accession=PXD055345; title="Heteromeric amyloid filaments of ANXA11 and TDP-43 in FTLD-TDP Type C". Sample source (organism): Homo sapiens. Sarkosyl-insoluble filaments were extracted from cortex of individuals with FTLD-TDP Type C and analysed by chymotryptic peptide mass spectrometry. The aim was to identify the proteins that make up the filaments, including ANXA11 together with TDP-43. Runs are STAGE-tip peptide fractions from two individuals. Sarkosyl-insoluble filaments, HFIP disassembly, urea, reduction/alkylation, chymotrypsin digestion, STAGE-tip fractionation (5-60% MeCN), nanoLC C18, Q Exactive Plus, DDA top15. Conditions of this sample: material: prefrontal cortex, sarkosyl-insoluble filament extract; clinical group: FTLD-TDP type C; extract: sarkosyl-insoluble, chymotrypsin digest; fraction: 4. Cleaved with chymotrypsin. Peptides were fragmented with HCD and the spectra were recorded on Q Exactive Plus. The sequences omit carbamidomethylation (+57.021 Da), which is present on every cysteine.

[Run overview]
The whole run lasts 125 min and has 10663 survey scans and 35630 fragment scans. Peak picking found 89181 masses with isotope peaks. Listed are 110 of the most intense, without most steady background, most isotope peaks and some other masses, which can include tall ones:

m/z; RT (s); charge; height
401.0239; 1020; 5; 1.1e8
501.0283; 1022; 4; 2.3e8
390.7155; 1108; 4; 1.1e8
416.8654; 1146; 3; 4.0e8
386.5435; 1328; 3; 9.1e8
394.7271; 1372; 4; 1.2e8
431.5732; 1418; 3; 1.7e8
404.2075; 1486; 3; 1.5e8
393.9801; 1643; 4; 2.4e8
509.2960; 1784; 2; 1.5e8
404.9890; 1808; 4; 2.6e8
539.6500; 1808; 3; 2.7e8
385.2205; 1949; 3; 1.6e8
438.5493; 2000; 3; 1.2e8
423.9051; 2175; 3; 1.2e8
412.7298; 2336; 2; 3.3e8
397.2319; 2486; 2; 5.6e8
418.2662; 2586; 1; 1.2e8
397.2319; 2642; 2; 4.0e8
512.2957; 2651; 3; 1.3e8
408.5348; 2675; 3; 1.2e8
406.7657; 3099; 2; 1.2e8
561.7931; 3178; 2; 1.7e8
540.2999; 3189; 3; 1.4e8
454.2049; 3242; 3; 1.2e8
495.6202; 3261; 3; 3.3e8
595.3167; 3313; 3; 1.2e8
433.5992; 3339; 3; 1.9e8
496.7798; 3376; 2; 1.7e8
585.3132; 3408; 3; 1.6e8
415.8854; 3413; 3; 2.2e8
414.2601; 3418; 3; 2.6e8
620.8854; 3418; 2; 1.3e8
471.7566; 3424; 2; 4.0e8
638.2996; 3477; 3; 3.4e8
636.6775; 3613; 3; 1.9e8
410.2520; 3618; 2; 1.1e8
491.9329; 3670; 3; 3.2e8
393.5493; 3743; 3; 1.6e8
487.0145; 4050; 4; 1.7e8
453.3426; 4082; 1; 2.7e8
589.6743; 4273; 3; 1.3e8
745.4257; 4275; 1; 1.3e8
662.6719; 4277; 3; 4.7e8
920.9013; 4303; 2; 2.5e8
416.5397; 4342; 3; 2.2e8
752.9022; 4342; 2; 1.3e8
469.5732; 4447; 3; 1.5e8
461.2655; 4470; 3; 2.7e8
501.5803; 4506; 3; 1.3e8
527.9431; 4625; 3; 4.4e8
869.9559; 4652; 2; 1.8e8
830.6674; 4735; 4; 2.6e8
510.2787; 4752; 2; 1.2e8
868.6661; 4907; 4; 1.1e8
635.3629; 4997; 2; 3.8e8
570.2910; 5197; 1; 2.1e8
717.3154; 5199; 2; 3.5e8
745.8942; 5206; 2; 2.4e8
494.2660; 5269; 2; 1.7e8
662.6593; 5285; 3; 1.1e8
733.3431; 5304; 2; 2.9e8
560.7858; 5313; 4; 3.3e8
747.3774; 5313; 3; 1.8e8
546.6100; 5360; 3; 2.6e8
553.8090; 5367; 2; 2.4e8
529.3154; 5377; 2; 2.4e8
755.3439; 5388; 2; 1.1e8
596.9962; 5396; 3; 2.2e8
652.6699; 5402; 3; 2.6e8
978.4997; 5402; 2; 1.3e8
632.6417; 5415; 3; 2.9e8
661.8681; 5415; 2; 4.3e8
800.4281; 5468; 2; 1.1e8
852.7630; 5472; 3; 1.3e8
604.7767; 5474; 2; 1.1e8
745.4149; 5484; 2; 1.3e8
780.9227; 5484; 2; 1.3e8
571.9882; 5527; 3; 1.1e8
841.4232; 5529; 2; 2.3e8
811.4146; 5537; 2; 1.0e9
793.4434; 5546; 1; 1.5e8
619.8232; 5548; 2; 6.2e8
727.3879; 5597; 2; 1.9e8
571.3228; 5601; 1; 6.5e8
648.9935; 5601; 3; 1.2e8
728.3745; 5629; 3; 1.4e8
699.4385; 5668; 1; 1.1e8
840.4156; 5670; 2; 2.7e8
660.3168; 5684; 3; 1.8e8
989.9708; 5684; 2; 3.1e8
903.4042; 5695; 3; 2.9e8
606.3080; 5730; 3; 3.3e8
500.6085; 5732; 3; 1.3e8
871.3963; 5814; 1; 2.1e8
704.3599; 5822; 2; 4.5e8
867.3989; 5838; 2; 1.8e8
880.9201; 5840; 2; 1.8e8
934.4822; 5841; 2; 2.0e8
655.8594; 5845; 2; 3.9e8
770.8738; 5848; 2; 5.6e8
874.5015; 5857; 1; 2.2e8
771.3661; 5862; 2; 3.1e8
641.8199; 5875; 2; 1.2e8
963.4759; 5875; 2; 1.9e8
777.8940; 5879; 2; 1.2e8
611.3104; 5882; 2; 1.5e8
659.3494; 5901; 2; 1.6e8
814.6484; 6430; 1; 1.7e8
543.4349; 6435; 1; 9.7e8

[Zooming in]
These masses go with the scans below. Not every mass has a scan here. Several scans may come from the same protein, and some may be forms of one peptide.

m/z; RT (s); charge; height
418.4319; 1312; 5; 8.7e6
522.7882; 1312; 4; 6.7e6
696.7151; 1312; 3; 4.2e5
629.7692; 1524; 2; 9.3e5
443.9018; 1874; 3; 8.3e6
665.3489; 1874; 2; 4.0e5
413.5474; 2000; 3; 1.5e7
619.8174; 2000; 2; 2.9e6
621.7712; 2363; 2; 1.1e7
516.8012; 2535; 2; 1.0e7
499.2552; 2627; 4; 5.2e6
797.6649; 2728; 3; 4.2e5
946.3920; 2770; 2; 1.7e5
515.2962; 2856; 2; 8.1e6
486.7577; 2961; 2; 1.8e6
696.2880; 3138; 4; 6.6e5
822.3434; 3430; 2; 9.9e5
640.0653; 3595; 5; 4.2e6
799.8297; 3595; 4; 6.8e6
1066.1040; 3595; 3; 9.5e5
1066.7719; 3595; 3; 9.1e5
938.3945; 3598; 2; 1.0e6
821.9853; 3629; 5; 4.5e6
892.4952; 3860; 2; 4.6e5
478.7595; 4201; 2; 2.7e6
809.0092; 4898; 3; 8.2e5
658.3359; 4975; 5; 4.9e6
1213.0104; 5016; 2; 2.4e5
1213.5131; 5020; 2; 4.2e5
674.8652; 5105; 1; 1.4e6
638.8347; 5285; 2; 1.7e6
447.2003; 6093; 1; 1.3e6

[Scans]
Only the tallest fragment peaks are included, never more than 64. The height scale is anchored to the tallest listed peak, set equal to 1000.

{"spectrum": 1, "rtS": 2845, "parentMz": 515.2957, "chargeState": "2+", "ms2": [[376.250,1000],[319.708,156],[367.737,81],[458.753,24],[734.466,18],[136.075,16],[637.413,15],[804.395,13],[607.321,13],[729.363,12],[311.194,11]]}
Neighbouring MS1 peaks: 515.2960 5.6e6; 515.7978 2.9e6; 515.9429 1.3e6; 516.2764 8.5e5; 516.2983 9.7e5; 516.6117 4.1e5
Ions assigned: 376.250 y6++ | 637.413 y5-NH3 | 734.466 y6-NH3 | 367.737 y6-NH3++ | 136.075 immonium Y
Candidate peptides:
1. YDPPRRLL	60%
From: Heterogeneous nuclear ribonucleoprotein H3 (HNRNPH3, P31942), if the peptide is right

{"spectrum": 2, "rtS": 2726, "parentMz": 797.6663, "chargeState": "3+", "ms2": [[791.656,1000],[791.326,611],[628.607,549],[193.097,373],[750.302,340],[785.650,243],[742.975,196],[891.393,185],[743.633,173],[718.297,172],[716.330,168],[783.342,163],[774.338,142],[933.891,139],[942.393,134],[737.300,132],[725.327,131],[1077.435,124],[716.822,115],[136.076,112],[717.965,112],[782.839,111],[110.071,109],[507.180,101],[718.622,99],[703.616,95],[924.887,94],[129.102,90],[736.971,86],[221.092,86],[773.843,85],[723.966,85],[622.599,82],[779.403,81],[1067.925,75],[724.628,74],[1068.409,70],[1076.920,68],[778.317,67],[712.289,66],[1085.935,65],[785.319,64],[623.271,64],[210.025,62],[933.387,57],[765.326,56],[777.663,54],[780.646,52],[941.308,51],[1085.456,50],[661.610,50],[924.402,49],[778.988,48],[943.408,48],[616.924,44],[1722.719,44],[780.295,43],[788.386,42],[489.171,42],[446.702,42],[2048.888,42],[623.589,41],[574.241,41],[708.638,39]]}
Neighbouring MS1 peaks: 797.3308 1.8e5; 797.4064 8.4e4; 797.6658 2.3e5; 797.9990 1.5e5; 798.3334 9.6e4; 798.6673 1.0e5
Ions assigned: 891.393 y9 | 725.327 y13++ | 782.839 y14++ +D | 942.393 y17++ +GFD | 1085.456 y20++ +GND | 723.966 y20+++ | 778.317 y21+++ +Y | 221.092 b2 +GY | 507.180 b5 +GND | 750.302 b13++ | 716.330 y13-H2O++ | 716.822 y13-NH3++ | 773.843 y14-H2O++ | 774.338 y14-NH3++ | 933.387 y17-H2O++ | 933.891 y17-NH3++ | 1076.920 y20-NH3++ | 489.171 b5-H2O | 1067.925 b20-NH3++ | 193.097 a2 | 791.326 parent-H2O+++ | 791.656 parent-NH3+++ | 110.071 immonium H | 136.076 immonium Y | 783.342 y14++ 13C
Candidate peptides:
1. GYGNDGFDDRMRDGRGMGGHGY as its M+1 isotope	60%
From: Heterogeneous nuclear ribonucleoprotein H3 (HNRNPH3, P31942), if the peptide is right

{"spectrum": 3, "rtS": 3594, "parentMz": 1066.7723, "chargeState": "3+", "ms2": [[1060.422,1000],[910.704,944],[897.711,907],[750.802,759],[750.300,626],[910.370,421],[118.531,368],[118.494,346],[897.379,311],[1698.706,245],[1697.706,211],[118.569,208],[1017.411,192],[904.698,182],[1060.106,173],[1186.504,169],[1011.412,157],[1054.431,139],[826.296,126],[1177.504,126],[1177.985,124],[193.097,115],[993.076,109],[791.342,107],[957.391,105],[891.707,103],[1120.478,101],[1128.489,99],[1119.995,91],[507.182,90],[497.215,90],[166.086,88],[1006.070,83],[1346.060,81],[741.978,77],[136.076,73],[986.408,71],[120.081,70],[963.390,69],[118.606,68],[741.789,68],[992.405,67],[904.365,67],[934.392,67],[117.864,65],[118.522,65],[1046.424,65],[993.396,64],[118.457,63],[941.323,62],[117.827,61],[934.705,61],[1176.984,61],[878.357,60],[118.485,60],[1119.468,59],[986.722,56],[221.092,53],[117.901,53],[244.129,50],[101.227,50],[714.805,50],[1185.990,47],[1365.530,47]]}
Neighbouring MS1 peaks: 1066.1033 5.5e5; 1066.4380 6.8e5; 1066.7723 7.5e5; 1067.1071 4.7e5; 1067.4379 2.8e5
Ions assigned: 166.086 y1 +F | 1697.706 y19 | 1128.489 y23++ | 1185.990 y24++ +D | 221.092 b2 +GY | 507.182 b5 +GND | 826.296 b8 +GFD | 941.323 b9 +D | 750.300 b13++ | 741.789 b13-NH3++ | 193.097 a2 | 1060.106 parent-H2O+++ | 1060.422 parent-NH3+++ | 120.081 immonium F | 136.076 immonium Y | 750.802 b13++ 13C | 1698.706 y19 13C
Candidate peptides:
1. GYGNDGFDDRMRDGRGMGGHGYGGAGDASSGF as its M+2 isotope	60%
From: Heterogeneous nuclear ribonucleoprotein H3 (HNRNPH3, P31942), if the peptide is right

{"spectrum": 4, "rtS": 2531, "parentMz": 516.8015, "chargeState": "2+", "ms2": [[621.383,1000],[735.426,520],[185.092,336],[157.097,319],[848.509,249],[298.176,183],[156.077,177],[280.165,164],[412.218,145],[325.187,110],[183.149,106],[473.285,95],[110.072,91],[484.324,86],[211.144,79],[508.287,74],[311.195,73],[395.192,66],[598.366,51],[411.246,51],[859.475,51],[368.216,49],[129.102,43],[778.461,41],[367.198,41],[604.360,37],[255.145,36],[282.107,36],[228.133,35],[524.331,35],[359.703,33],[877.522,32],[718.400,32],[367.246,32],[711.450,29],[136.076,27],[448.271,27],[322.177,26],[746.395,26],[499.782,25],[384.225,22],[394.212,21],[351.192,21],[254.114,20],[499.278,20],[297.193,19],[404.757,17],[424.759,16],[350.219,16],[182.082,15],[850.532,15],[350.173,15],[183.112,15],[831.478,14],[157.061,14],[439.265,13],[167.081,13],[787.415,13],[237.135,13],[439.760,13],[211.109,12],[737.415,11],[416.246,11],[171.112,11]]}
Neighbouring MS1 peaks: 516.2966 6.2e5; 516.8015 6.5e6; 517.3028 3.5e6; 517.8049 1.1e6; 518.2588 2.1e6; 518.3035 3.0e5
Ions assigned: 156.077 y1 +H | 255.145 y2 +V | 411.246 y3 +R | 524.331 y4 +I | 621.383 y5 +P | 311.195 y5++ | 735.426 y6 +N | 368.216 y6++ | 848.509 y7 +L | 424.759 y7++ | 473.285 y8++ +P | 185.092 b2 +SP | 298.176 b3 +L | 412.218 b4 +N | 778.461 b7 +PIR | 877.522 b8 +V | 439.265 b8++ | 237.135 y2-H2O | 604.360 y5-NH3 | 718.400 y6-NH3 | 359.703 y6-NH3++ | 831.478 y7-NH3 | 416.246 y7-NH3++ | 167.081 b2-H2O | 280.165 b3-H2O | 394.212 b4-H2O | 395.192 b4-NH3 | 157.097 a2 | 384.225 a4 | 508.287 parent-NH3++ | 183.149 internal-PL-CO | 211.144 internal-PL | 228.133 internal-LN | 325.187 internal-PLN | 367.246 internal-PIR | 110.072 immonium H
Candidate peptides:
1. SPLNPIRVH	99%
From: Heterogeneous nuclear ribonucleoprotein H3 (HNRNPH3, P31942)

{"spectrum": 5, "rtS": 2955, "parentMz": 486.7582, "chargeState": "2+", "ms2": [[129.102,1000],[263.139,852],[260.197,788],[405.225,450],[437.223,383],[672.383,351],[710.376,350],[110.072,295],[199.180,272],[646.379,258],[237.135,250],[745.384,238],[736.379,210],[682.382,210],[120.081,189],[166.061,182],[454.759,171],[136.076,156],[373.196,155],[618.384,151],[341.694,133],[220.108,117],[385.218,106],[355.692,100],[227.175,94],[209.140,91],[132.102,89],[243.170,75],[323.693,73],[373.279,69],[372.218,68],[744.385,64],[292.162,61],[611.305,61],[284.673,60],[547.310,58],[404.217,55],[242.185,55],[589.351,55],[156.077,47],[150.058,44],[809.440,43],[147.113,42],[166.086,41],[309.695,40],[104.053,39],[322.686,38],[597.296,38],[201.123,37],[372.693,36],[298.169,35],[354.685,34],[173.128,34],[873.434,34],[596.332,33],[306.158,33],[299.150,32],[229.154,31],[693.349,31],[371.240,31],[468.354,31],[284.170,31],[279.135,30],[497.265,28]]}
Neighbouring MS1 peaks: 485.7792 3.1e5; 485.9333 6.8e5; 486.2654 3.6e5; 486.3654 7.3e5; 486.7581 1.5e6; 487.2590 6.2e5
Ions assigned: 166.086 y1 +F | 263.139 y2 +P | 589.351 y5 +RGL | 736.379 y6 +M(ox) | 873.434 y7 +H | 437.223 y7++ | 237.135 b2 +VH | 597.296 b5 +M(ox)RG | 299.150 b5++ | 710.376 b6 +L | 355.692 b6++ | 404.217 b7++ +P | 672.383 y6-CH4SO | 809.440 y7-CH4SO | 405.225 y7-CH4SO++ | 646.379 b6-CH4SO | 693.349 b6-NH3 | 209.140 a2 | 682.382 a6 | 454.759 parent-CH4SO++ | 104.053 immonium M | 110.072 immonium H | 120.081 immonium F
Candidate peptides:
1. VHM(ox)RGLPF	99%
From: Heterogeneous nuclear ribonucleoprotein H3 (HNRNPH3, P31942) (or a close relative)

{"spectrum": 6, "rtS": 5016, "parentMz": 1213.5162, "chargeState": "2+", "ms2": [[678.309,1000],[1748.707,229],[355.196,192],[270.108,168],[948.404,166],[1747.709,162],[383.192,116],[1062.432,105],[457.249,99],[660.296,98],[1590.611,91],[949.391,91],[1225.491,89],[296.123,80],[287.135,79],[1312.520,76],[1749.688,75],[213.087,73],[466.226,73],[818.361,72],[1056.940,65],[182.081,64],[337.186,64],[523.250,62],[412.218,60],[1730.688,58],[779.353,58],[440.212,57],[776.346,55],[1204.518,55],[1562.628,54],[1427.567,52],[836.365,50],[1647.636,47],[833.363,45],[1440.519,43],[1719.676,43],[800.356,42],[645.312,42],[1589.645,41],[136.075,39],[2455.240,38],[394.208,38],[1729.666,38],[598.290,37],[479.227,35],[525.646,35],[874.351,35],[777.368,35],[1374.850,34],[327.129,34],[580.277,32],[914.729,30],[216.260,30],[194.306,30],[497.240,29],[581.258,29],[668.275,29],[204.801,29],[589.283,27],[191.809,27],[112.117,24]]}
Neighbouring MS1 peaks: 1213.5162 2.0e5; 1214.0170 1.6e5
Ions assigned: 182.081 y1 +Y | 296.123 y3 +GG | 466.226 y5 +GL | 581.258 y6 +D | 678.309 y7 +P | 779.353 y8 +T | 836.365 y9 +G | 457.249 b5 | 645.312 b7 +MG | 776.346 b8 +M | 833.363 b9 +G | 948.404 b10 +N(deam) | 1062.432 b11 +N | 1225.491 b12 +Y | 1312.520 b13 +S | 1589.645 b16 +GGY | 1747.709 b18 +GT | 874.351 b18++ | 660.296 y7-H2O | 818.361 y9-H2O | 1729.666 b18-H2O | 1730.688 b18-NH3 | 1056.940 b22-NH3++ | 1204.518 parent-NH3++ | 213.087 internal-PD | 270.108 internal-PDG | 383.192 internal-PDGL | 440.212 internal-PDGLG | 136.075 immonium Y | 1748.707 b18 13C
Candidate peptides:
1. GSVGRMGMGN(deam)NYSGGYGTPDGLGGY as its M+1 isotope	85%
2. GSVGRMGMGNN(deam)YSGGYGTPDGLGGY as its M+1 isotope	5%
From: Heterogeneous nuclear ribonucleoprotein H3 (HNRNPH3, P31942)

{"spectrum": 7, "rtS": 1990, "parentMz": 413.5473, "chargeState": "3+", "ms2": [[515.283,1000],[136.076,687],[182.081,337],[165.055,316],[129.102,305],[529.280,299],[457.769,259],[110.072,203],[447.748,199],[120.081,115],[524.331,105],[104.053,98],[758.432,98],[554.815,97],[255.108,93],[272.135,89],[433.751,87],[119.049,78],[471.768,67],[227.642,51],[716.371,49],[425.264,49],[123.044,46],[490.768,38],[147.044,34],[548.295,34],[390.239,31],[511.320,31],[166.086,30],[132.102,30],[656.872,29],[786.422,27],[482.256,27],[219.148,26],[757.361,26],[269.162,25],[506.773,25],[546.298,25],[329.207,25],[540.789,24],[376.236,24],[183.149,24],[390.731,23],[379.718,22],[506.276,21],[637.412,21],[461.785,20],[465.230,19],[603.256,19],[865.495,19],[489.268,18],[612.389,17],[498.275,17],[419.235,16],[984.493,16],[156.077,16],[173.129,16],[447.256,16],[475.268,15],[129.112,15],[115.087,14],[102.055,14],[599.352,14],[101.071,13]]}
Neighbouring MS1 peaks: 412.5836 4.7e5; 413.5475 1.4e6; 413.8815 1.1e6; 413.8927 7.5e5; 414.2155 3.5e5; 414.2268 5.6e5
Ions assigned: 182.081 y1 +Y | 757.361 y7 | 272.135 b2 +DR | 390.731 b7++ | 419.235 b8++ +G | 447.748 b9++ +G | 529.280 b10++ +Y | 255.108 b2-NH3 | 129.112 immonium R | 136.076 immonium Y
Candidate peptides:
1. DRPIGGR(me2)GGYY	85%
From: Heterogeneous nuclear ribonucleoprotein H3 (HNRNPH3, P31942)

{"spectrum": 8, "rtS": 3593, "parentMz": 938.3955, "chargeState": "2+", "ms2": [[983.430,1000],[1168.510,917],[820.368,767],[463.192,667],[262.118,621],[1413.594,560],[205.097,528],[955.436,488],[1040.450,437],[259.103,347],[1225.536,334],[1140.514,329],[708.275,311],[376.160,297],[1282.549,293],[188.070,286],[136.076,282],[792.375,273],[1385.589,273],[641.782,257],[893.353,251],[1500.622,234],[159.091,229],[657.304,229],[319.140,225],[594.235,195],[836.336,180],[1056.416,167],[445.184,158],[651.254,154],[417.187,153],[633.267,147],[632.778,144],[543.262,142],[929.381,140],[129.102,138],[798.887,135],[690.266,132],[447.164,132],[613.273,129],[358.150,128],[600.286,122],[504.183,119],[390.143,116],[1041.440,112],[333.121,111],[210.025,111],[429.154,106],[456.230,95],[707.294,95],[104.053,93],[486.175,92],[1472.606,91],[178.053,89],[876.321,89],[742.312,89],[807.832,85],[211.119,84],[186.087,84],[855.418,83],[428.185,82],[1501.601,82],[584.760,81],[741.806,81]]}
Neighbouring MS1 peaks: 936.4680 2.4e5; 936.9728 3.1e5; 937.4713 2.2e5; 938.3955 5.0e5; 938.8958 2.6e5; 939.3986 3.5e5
Ions assigned: 205.097 y1 +W | 262.118 y2 +G | 319.140 y3 +G | 376.160 y4 +G | 463.192 y5 +S | 594.235 y6 +M | 651.254 y7 +G | 708.275 y8 +G | 836.336 y9 +Q | 893.353 y10 +G | 1056.416 y11 +Y | 456.230 b6 | 543.262 b7 +S | 600.286 b8 +G | 657.304 b9 +G | 820.368 b10 +Y | 983.430 b11 +Y | 1040.450 b12 +G | 1168.510 b13 +Q | 584.760 b13++ | 1225.536 b14 +G | 613.273 b14++ | 1282.549 b15 +G | 641.782 b15++ | 1413.594 b16 +M | 707.294 b16++ | 1500.622 b17 +S | 807.832 b19++ +GG | 358.150 y4-H2O | 445.184 y5-H2O | 690.266 y8-H2O | 876.321 y10-NH3 | 211.119 b2-NH3 | 632.778 b15-H2O++ | 633.267 b15-NH3++ | 741.806 b17-H2O++ | 792.375 a10 | 955.436 a11 | 1140.514 a13 | 929.381 parent-H2O++ | 186.087 internal-GQ | 259.103 internal-GGGS | 333.121 internal-GGMS | 104.053 immonium M | 136.076 immonium Y | 159.091 immonium W | 742.312 b17-H2O++ 13C
Candidate peptides:
1. GR(me)GGGGSGGYYGQGGMSGGGW	85%
From: Heterogeneous nuclear ribonucleoprotein H3 (HNRNPH3, P31942)

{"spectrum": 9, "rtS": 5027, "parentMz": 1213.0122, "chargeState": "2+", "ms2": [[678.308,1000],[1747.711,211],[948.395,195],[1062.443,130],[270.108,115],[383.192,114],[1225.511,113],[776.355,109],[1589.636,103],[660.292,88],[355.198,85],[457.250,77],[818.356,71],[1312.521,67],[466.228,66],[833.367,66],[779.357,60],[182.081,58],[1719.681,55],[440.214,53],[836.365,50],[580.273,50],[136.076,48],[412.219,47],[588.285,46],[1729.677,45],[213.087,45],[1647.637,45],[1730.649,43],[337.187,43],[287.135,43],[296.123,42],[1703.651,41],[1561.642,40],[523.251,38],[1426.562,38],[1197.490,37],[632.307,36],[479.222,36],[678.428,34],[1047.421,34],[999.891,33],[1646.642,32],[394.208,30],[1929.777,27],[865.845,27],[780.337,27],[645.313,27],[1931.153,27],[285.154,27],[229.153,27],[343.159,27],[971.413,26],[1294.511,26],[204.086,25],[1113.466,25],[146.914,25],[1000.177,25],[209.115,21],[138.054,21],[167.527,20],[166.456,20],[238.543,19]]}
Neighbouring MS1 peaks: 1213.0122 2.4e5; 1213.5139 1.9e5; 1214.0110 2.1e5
Ions assigned: 182.081 y1 +Y | 296.123 y3 +GG | 466.228 y5 +GL | 678.308 y7 +PD | 779.357 y8 +T | 836.365 y9 +G | 1113.466 y12 +GGY | 457.250 b5 | 588.285 b6 +M | 645.313 b7 +G | 776.355 b8 +M | 833.367 b9 +G | 948.395 b10 +N(deam) | 1062.443 b11 +N | 1225.511 b12 +Y | 1312.521 b13 +S | 1426.562 b15 +GG | 1589.636 b16 +Y | 1646.642 b17 +G | 1747.711 b18 +T | 660.292 y7-H2O | 818.356 y9-H2O | 1294.511 b13-H2O | 1729.677 b18-H2O | 865.845 b18-NH3++ | 971.413 b20-H2O++ | 999.891 b21-H2O++ | 1561.642 a16 | 213.087 internal-PD | 270.108 internal-PDG | 285.154 internal-GLGG | 343.159 internal-DGLG | 383.192 internal-PDGL | 440.214 internal-PDGLG | 136.076 immonium Y | 1647.637 b17 13C
Candidate peptides:
1. GSVGRMGMGN(deam)NYSGGYGTPDGLGGY	90%
2. GSVGRMGMGNN(deam)YSGGYGTPDGLGGY	10%
The peaks do not settle the modification site.
From: Heterogeneous nuclear ribonucleoprotein H3 (HNRNPH3, P31942)

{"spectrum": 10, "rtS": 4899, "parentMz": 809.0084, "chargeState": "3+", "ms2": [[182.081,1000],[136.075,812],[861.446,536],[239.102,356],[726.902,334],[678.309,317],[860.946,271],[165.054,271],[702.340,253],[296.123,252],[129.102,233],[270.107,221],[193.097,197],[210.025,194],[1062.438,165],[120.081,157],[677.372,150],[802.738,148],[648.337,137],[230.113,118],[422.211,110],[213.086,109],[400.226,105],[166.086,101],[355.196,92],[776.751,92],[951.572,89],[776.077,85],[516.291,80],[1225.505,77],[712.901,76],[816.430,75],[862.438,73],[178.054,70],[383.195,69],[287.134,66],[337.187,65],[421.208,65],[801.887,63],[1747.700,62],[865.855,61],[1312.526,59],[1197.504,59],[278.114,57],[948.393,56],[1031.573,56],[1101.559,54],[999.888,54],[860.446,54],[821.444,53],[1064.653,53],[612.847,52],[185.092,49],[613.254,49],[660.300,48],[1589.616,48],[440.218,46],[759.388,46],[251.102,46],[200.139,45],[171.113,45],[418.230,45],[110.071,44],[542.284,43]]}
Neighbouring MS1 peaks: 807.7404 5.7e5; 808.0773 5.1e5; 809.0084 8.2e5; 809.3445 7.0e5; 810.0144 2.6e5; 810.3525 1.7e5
Same neutral mass as scan 9, in a different charge state, but 2 min earlier. The peaks in common include that scan's b11, b12, b13, b16, b18, y1, y3 and y7.
Ions assigned: 182.081 y1 +Y | 239.102 y2 +G | 296.123 y3 +G | 678.309 y7 | 948.393 b10 | 1062.438 b11 +N | 1225.505 b12 +Y | 613.254 b12++ | 1312.526 b13 +S | 1589.616 b16 +GGY | 1747.700 b18 +GT | 278.114 y3-H2O | 660.300 y7-H2O | 440.218 b5-NH3 | 865.855 b18-NH3++ | 999.888 b21-H2O++ | 1197.504 a12 | 270.107 internal-PDG | 400.226 internal-SVGR | 136.075 immonium Y
Candidate peptides:
1. GSVGRMGMGN(deam)NYSGGYGTPDGLGGY	75%
2. GSVGRMGMGNN(deam)YSGGYGTPDGLGGY	5%
The peaks do not settle the modification site.
From: Heterogeneous nuclear ribonucleoprotein H3 (HNRNPH3, P31942), if the peptide is right

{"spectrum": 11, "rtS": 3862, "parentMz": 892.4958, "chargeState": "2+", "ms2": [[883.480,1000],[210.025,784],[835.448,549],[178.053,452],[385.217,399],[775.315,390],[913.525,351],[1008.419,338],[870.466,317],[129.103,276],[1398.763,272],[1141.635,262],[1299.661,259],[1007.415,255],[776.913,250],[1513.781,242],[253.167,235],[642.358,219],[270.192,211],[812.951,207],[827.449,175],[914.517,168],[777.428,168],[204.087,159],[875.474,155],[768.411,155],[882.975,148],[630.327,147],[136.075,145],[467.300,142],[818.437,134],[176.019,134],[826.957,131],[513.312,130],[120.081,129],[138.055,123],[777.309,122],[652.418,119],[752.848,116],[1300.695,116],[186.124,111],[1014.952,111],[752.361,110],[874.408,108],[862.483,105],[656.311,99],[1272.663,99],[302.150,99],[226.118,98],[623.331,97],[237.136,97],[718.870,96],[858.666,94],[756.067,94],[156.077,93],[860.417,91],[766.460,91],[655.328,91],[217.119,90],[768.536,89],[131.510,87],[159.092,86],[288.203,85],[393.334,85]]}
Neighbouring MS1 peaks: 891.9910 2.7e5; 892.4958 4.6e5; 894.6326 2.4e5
Ions assigned: no assignments
Candidate peptides: no peptide assigned

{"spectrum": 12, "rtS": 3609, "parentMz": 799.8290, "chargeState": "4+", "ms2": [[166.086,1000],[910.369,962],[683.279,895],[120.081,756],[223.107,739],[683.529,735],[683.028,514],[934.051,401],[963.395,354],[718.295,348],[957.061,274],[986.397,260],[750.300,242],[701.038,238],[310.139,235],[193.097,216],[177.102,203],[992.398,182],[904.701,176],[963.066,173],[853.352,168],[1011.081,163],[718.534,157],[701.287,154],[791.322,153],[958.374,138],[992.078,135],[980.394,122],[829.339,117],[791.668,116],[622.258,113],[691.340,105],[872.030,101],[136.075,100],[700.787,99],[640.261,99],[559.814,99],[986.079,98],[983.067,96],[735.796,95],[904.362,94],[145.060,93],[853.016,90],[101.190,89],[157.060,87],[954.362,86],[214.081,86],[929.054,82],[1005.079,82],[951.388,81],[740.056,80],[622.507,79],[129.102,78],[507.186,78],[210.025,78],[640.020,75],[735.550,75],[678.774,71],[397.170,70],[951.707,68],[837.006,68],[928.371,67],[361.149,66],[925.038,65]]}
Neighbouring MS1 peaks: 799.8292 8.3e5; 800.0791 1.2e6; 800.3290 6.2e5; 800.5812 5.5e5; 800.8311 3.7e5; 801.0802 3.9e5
Ions assigned: 166.086 y1 +F | 223.107 y2 +G | 310.139 y3 +S | 397.170 y4 +S | 640.261 y7 +GDA | 507.186 b5 | 750.300 b13++ | 791.322 b22+++ | 829.339 b24+++ +GG | 853.016 b25+++ +A | 872.030 b26+++ +G | 910.369 b27+++ +D | 934.051 b28+++ +A | 963.066 b29+++ +S | 992.078 b30+++ +S | 1011.081 b31+++ +G | 622.258 y7-H2O | 193.097 a2 | 145.060 internal-SG | 120.081 immonium F | 136.075 immonium Y | 853.352 b25+++ 13C | 963.395 b29+++ 13C
Candidate peptides:
1. GYGNDGFDDRMRDGRGMGGHGYGGAGDASSGF	90%
From: Heterogeneous nuclear ribonucleoprotein H3 (HNRNPH3, P31942)

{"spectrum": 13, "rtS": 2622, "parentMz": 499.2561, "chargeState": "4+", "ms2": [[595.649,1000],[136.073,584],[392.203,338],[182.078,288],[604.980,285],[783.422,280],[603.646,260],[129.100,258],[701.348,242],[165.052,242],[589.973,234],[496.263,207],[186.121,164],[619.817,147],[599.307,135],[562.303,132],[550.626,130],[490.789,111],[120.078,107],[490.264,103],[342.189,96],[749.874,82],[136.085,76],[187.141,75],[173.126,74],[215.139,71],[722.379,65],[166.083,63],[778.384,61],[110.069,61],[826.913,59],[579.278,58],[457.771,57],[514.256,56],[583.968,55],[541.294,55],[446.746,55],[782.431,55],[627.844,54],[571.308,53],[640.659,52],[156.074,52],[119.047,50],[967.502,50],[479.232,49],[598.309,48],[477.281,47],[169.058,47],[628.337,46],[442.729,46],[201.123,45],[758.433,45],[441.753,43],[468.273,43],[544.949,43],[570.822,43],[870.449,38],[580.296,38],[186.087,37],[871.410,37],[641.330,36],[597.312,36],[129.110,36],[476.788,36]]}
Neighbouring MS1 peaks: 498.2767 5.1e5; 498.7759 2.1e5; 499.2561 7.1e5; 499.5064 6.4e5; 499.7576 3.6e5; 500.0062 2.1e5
Ions assigned: 182.078 y1 +Y | 870.449 y8 | 967.502 y9 +P | 562.303 y10++ +R | 619.817 y11++ +D | 701.348 y12++ +Y | 749.874 y13++ +P | 778.384 y14++ +G | 826.913 y15++ +P | 603.646 y16+++ +R | 186.087 b2 +GQ | 342.189 b3 +R | 496.263 b5 +PG | 871.410 b8 +PYD | 514.256 b9++ +R | 550.626 b16+++ | 604.980 b17+++ +Y | 169.058 b2-NH3 | 479.232 b5-NH3 | 136.073 immonium Y
Candidate peptides:
1. GQRPGPYDRPIGGR(me2)GGYY	80%
From: Heterogeneous nuclear ribonucleoprotein H3 (HNRNPH3, P31942), if the peptide is right

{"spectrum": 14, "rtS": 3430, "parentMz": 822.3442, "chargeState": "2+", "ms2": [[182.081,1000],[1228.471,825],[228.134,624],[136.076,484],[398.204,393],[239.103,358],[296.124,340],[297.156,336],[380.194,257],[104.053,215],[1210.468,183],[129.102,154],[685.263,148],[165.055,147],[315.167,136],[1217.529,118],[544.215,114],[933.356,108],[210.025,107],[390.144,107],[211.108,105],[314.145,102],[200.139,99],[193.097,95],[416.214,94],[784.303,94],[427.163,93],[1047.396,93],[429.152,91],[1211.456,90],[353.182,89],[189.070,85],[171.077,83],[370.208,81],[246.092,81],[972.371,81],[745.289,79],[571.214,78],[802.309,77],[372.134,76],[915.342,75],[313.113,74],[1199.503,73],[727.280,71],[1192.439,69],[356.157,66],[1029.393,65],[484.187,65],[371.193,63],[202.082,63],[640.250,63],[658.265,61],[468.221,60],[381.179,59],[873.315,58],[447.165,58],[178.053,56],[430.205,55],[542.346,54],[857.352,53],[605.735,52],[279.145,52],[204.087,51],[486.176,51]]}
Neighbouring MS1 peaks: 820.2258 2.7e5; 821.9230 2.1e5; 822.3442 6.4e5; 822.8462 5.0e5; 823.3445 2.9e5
Ions assigned: 182.081 y1 +Y | 239.103 y2 +G | 296.124 y3 +G | 427.163 y4 +M | 484.187 y5 +G | 571.214 y6 +S | 685.263 y8 +GG | 873.315 y10 +GM | 1228.471 y15 | 228.134 b2 +LN | 315.167 b3 +S | 416.214 b4 +T | 1217.529 b15 | 1210.468 y15-H2O | 211.108 b2-NH3 | 297.156 b3-H2O | 398.204 b4-H2O | 1199.503 b15-H2O | 200.139 a2 | 189.070 internal-GM | 202.082 internal-NS | 246.092 internal-GMG | 356.157 internal-PGGGS | 104.053 immonium M | 136.076 immonium Y
Candidate peptides:
1. LNSTPGGGSGMGGSGMGGY	99%
From: Heterogeneous nuclear ribonucleoprotein H3 (HNRNPH3, P31942)

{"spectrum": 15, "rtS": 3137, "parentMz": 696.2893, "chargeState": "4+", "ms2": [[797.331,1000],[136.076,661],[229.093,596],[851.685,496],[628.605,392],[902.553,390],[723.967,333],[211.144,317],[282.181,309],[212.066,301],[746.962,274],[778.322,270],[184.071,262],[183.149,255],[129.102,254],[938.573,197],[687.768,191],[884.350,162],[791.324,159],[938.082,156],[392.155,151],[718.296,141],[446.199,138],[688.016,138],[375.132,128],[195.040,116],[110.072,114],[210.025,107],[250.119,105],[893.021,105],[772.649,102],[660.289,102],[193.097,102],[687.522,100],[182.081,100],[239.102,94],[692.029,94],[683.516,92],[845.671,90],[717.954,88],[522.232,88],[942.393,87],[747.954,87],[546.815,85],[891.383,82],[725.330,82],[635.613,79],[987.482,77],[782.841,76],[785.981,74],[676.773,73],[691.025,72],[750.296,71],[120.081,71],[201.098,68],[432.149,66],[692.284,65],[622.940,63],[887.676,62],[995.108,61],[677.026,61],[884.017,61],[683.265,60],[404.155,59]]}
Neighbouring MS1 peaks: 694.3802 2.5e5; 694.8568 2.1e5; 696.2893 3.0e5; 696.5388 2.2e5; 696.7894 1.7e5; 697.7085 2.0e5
Ions assigned: 182.081 y1 +Y | 239.102 y2 +G | 891.383 y9 | 446.199 y9++ | 725.330 y13++ | 782.841 y14++ +D | 522.232 y14+++ | 942.393 y17++ +GFD | 628.605 y17+++ | 723.967 y20+++ +GND | 778.322 y21+++ +Y | 797.331 y22+++ +G | 851.685 y23+++ +Y | 229.093 b2 +NN | 392.155 b3 +Y | 212.066 b2-NH3 | 375.132 b3-NH3 | 432.149 b4-NH3 | 201.098 a2 | 110.072 immonium H | 120.081 immonium F | 136.076 immonium Y
Candidate peptides:
1. NNYGYGNDGFDDRMRDGRGMGGHGY as its M+1 isotope	90%
From: Heterogeneous nuclear ribonucleoprotein H3 (HNRNPH3, P31942)

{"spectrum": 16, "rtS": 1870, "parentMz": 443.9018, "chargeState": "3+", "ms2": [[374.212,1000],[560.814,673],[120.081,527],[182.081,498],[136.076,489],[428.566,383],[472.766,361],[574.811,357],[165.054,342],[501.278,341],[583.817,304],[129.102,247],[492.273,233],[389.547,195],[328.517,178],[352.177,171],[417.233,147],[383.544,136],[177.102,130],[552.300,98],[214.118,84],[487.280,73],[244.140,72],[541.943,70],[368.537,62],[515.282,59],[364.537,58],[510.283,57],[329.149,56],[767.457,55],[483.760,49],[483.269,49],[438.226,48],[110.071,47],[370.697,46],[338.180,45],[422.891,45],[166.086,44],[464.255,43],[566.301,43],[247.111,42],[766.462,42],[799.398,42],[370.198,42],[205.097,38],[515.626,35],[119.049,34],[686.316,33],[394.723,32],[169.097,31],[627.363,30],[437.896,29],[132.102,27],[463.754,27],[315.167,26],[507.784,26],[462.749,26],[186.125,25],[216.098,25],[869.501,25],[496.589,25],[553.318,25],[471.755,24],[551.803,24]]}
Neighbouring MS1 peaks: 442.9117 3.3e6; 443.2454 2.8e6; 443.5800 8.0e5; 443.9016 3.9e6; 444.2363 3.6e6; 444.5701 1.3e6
Ions assigned: 182.081 y1 +Y | 329.149 y2 +F | 244.140 b2 +RS | 352.177 b6++ | 472.766 b8++ +IK | 501.278 b9++ +G | 574.811 b10++ +F | 686.316 b6-NH3 | 799.398 b7-NH3 | 464.255 b8-NH3++ | 492.273 b9-H2O++ | 566.301 b10-NH3++ | 437.896 parent-H2O+++ | 438.226 parent-NH3+++ | 120.081 immonium F | 136.076 immonium Y
Candidate peptides:
1. RSSRSEIKGFY	99%
From: Heterogeneous nuclear ribonucleoprotein H3 (HNRNPH3, P31942)

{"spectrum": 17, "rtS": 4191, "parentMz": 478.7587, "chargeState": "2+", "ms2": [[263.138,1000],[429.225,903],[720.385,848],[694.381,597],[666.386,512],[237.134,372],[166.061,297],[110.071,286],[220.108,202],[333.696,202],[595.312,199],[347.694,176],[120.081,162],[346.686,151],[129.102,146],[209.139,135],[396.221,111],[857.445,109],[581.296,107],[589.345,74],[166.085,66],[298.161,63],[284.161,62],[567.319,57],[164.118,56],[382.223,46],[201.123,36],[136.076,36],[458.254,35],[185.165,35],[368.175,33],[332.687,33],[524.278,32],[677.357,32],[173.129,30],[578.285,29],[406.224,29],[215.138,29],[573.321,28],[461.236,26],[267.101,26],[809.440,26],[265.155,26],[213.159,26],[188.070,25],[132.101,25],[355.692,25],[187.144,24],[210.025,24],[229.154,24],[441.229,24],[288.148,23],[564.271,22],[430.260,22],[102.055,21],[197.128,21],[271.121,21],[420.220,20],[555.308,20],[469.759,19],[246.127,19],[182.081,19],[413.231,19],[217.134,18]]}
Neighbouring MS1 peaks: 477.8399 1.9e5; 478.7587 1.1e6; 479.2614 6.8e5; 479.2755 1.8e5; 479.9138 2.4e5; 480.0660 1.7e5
Compared with scan 5, this peptide measures about 16.00 Da lighter. Shared peaks include that scan's b2, y1, y2 and y5. Shifted by that mass, divided by the ion's charge: scan 5's b5 to 581.296, b6 to 694.381, b6++ to 347.694, b7++ to 396.221, y6 to 720.385.
Ions assigned: 166.085 y1 +F | 263.138 y2 +P | 589.345 y5 +RGL | 720.385 y6 +M | 857.445 y7 +H | 429.225 y7++ | 237.134 b2 +VH | 368.175 b3 +M | 524.278 b4 +R | 581.296 b5 +G | 694.381 b6 +L | 347.694 b6++ | 396.221 b7++ +P | 564.271 b5-NH3 | 677.357 b6-NH3 | 209.139 a2 | 666.386 a6 | 469.759 parent-H2O++ | 288.148 internal-MR | 458.254 internal-MRGL | 110.071 immonium H | 120.081 immonium F
Candidate peptides:
1. VHMRGLPF	99%
From: Heterogeneous nuclear ribonucleoprotein H3 (HNRNPH3, P31942) (or a close relative)

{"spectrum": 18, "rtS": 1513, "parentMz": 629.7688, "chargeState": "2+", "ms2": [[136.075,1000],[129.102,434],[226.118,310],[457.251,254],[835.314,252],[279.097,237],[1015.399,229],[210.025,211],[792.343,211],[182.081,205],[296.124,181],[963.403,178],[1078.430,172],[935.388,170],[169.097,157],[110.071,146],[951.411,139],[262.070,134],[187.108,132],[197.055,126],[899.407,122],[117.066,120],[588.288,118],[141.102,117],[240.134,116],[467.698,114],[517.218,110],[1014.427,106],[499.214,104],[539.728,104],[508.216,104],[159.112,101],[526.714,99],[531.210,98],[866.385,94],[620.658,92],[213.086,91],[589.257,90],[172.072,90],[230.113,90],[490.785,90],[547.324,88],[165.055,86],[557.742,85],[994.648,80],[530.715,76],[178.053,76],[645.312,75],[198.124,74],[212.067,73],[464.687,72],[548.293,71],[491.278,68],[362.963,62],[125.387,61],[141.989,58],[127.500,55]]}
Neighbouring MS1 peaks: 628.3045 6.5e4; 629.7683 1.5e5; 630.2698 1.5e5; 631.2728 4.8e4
Compared with scan 9, the neutral mass is about 1166.49 Da lighter. Shared peaks include scan 9's b5, b6, b7 and y1.
Ions assigned: 182.081 y1 +Y | 296.124 y2 +N | 1015.399 y9 | 508.216 y9++ | 557.742 y10++ +V | 457.251 b5 | 588.288 b6 +M | 645.312 b7 +G | 792.343 b8 +M(ox) | 963.403 b10 +GN | 279.097 y2-NH3 | 951.411 y9-CH4SO | 226.118 b3-H2O | 899.407 b10-CH4SO | 530.715 b11-NH3++ | 117.066 a2 | 159.112 internal-SV-CO | 169.097 internal-SV-H2O | 172.072 internal-GN | 187.108 internal-SV | 136.075 immonium Y
Candidate peptides:
1. GSVGRMGM(ox)GNNY	98%
From: Heterogeneous nuclear ribonucleoprotein H3 (HNRNPH3, P31942)

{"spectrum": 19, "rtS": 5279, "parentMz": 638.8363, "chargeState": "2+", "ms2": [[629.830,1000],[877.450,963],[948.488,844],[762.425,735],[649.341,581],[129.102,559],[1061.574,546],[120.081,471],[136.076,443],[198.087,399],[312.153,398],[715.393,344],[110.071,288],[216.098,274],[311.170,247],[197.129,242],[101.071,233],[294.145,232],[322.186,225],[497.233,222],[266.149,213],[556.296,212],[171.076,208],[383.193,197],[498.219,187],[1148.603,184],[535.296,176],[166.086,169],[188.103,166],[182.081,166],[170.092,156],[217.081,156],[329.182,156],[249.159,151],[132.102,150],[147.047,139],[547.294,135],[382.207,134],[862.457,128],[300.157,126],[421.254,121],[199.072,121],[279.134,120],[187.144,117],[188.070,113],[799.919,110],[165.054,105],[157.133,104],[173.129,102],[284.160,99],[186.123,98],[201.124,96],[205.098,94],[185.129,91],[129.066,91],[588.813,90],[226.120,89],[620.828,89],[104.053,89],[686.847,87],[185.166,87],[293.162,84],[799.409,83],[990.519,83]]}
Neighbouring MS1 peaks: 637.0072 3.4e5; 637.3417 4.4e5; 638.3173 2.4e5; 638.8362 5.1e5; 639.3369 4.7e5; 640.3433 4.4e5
Ions assigned: 166.086 y1 +F | 322.186 y2 +R | 421.254 y3 +V | 535.296 y4 +N | 649.341 y5 +N | 762.425 y6 +L | 877.450 y7 +D | 948.488 y8 +A | 1061.574 y9 +L | 1148.603 y10 +S | 216.098 b2 +QS | 329.182 b3 +L | 556.296 b10++ | 198.087 b2-H2O | 199.072 b2-NH3 | 311.170 b3-H2O | 312.153 b3-NH3 | 382.207 b4-H2O | 383.193 b4-NH3 | 497.233 b5-H2O | 498.219 b5-NH3 | 547.294 b10-H2O++ | 101.071 a1 | 188.103 a2 | 629.830 parent-H2O++ | 157.133 internal-LA-CO | 173.129 internal-SL-CO | 185.129 internal-LA | 201.124 internal-SL | 300.157 internal-LAD | 120.081 immonium F
Candidate peptides:
1. QSLADLNNVRF	99%
From: Dystrophin (DMD, P11532) (or a close relative)

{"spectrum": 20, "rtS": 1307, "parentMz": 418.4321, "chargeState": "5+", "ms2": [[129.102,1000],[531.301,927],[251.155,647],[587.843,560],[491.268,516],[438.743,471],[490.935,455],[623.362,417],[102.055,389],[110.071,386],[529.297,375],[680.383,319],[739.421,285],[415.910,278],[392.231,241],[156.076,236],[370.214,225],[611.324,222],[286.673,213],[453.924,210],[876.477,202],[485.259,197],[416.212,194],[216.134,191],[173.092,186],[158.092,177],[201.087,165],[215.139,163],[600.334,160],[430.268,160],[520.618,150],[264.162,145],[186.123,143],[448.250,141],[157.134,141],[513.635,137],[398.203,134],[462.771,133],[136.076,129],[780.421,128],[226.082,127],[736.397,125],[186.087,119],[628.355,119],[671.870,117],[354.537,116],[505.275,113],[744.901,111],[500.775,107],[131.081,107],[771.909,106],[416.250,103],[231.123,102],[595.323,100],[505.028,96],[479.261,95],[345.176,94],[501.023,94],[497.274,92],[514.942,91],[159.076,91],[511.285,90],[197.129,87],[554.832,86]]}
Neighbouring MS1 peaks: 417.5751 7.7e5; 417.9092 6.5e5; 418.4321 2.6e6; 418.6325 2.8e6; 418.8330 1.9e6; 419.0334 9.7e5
Ions assigned: 156.076 y1 +H | 611.324 y5 | 739.421 y6 +K | 370.214 y6++ | 876.477 y7 +H | 438.743 y7++ | 531.301 y9++ +GK | 354.537 y9+++ | 587.843 y10++ +L | 392.231 y10+++ | 623.362 y11++ +A | 415.910 y11+++ | 680.383 y12++ +N | 453.924 y12+++ | 744.901 y13++ +E | 780.421 y14++ +A | 520.618 y14+++ | 159.076 b2 +AS | 416.212 b4 +KE | 529.297 b5 +I | 600.334 b6 +A | 671.870 y12-NH3++ | 736.397 y13-NH3++ | 771.909 y14-NH3++ | 398.203 b4-H2O | 511.285 b5-H2O | 131.081 a2 | 158.092 internal-NA-CO | 173.092 internal-AE-CO | 186.087 internal-NA | 186.123 internal-GK | 201.087 internal-AE | 216.134 internal-SK | 345.176 internal-SKE | 102.055 immonium E | 110.071 immonium H
Candidate peptides:
1. ASKEIAENALGKHKERIGH	99%
From: Heterogeneous nuclear ribonucleoprotein H3 (HNRNPH3, P31942)

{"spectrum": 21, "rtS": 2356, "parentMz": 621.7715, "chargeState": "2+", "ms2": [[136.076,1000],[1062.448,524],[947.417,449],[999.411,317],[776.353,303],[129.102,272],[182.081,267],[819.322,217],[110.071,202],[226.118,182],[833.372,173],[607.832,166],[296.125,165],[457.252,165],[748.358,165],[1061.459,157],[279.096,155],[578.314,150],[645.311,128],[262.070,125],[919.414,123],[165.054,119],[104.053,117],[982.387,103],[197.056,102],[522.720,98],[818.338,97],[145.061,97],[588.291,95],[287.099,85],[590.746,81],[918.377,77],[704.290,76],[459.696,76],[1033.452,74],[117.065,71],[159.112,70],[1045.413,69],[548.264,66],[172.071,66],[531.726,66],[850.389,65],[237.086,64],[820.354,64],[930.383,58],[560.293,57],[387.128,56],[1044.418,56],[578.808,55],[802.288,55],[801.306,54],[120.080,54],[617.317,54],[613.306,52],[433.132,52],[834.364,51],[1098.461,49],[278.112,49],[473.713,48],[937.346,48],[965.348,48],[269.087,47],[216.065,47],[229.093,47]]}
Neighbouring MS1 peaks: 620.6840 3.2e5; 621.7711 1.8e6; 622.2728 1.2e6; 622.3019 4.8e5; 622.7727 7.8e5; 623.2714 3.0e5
Relative to scan 18, the neutral mass is about 15.99 Da lighter. The peaks in common include that scan's b5, b6, b7, y1 and y2. Moved by the same mass: scan 18's b8 to 776.353, b10 to 947.417, y9 to 999.411.
Ions assigned: 182.081 y1 +Y | 296.125 y2 +N | 999.411 y9 | 145.061 b2 +GS | 457.252 b5 +VGR | 588.291 b6 +M | 645.311 b7 +G | 776.353 b8 +M | 833.372 b9 +G | 947.417 b10 +N | 1061.459 b11 +N | 278.112 y2-H2O | 279.096 y2-NH3 | 982.387 y9-NH3 | 226.118 b3-H2O | 930.383 b10-NH3 | 522.720 b11-NH3++ | 117.065 a2 | 560.293 a6 | 617.317 a7 | 748.358 a8 | 172.071 internal-GN | 229.093 internal-NN | 104.053 immonium M | 136.076 immonium Y
Candidate peptides:
1. GSVGRMGMGNNY	99%
From: Heterogeneous nuclear ribonucleoprotein H3 (HNRNPH3, P31942)

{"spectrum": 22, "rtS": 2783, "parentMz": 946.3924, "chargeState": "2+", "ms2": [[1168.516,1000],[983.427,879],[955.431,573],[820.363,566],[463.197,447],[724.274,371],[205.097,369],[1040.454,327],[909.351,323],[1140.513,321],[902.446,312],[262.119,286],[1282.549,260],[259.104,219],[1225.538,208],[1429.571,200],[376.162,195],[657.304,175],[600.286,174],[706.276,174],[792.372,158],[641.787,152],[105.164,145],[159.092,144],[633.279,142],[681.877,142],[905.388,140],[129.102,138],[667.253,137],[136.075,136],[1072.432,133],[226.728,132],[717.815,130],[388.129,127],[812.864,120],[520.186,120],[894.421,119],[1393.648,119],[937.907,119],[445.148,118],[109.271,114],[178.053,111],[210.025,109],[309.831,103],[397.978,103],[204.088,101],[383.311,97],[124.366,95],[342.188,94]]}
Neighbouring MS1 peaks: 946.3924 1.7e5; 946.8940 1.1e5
Compared with scan 8, the neutral mass is about 15.99 Da heavier. The peaks in common include that scan's b13, b14, b15, b15++, y1, y2, y4 and y5. Moved by the same mass: scan 8's b16 to 1429.571, y7 to 667.253, y8 to 724.274, y10 to 909.351, y11 to 1072.432.
Ions assigned: 205.097 y1 +W | 262.119 y2 +G | 376.162 y4 +GG | 463.197 y5 +S | 667.253 y7 +GM(ox) | 724.274 y8 +G | 909.351 y10 +GQ | 1072.432 y11 +Y | 342.188 b4 | 600.286 b8 | 657.304 b9 +G | 820.363 b10 +Y | 983.427 b11 +Y | 1040.454 b12 +G | 1168.516 b13 +Q | 1225.538 b14 +G | 1282.549 b15 +G | 641.787 b15++ | 1429.571 b16 +M(ox) | 633.279 b15-NH3++ | 792.372 a10 | 1140.513 a13 | 259.104 internal-GGGS | 136.075 immonium Y | 159.092 immonium W
Candidate peptides:
1. GR(me)GGGGSGGYYGQGGM(ox)SGGGW	85%
From: Heterogeneous nuclear ribonucleoprotein H3 (HNRNPH3, P31942)

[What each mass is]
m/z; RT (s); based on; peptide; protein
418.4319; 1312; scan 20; ASKEIAENALGKHKERIGH; HNRNPH3
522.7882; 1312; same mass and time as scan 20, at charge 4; ASKEIAENALGKHKERIGH; HNRNPH3
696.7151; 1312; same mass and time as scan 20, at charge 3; ASKEIAENALGKHKERIGH; HNRNPH3
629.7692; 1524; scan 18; GSVGRMGM(ox)GNNY; HNRNPH3
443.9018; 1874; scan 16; RSSRSEIKGFY; HNRNPH3
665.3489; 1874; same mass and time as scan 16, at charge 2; RSSRSEIKGFY; HNRNPH3
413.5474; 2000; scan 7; DRPIGGR(me2)GGYY; HNRNPH3
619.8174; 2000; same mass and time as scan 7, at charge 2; DRPIGGR(me2)GGYY; HNRNPH3
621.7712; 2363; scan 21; GSVGRMGMGNNY; HNRNPH3
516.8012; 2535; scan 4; SPLNPIRVH; HNRNPH3
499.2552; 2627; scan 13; GQRPGPYDRPIGGR(me2)GGYY (uncertain); HNRNPH3, if the peptide is right
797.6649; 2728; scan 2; GYGNDGFDDRMRDGRGMGGHGY as its M+1 isotope (uncertain); HNRNPH3, if the peptide is right
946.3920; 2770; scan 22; GR(me)GGGGSGGYYGQGGM(ox)SGGGW; HNRNPH3
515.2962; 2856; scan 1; YDPPRRLL (uncertain); HNRNPH3, if the peptide is right
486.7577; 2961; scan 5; VHM(ox)RGLPF; HNRNPH3 (or a close relative)
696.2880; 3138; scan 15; NNYGYGNDGFDDRMRDGRGMGGHGY as its M+1 isotope; HNRNPH3
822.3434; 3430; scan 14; LNSTPGGGSGMGGSGMGGY; HNRNPH3
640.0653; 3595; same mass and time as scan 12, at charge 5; GYGNDGFDDRMRDGRGMGGHGYGGAGDASSGF; HNRNPH3
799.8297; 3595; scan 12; GYGNDGFDDRMRDGRGMGGHGYGGAGDASSGF; HNRNPH3
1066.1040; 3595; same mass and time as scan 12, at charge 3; GYGNDGFDDRMRDGRGMGGHGYGGAGDASSGF; HNRNPH3
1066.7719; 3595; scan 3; GYGNDGFDDRMRDGRGMGGHGYGGAGDASSGF as its M+2 isotope (uncertain); HNRNPH3, if the peptide is right
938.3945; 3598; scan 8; GR(me)GGGGSGGYYGQGGMSGGGW; HNRNPH3
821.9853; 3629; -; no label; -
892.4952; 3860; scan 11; no label; -
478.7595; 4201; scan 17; VHMRGLPF; HNRNPH3 (or a close relative)
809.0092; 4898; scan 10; GSVGRMGMGN(deam)NYSGGYGTPDGLGGY (uncertain); HNRNPH3, if the peptide is right
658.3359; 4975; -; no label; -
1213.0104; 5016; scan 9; GSVGRMGMGN(deam)NYSGGYGTPDGLGGY (site uncertain); HNRNPH3
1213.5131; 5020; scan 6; GSVGRMGMGN(deam)NYSGGYGTPDGLGGY as its M+1 isotope; HNRNPH3
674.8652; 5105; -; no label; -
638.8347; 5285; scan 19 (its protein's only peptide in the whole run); QSLADLNNVRF; DMD (or a close relative) (rests on one peptide)
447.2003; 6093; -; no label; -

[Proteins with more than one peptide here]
- Scans 4, 5, 6, 7, 8, 9, 12, 14, 15, 16, 17, 18, 20, 21 and 22: 11 peptides of Heterogeneous nuclear ribonucleoprotein H3 (HNRNPH3, P31942). These scans cover residues 65-83, 90-100, 115-125, 157-191, 197-204, 216-224, 267-285 and 297-342 of its 346 residues. 1 of the peptides could also come from a close relative. Scans 1, 2, 3, 10 and 13 may belong here too.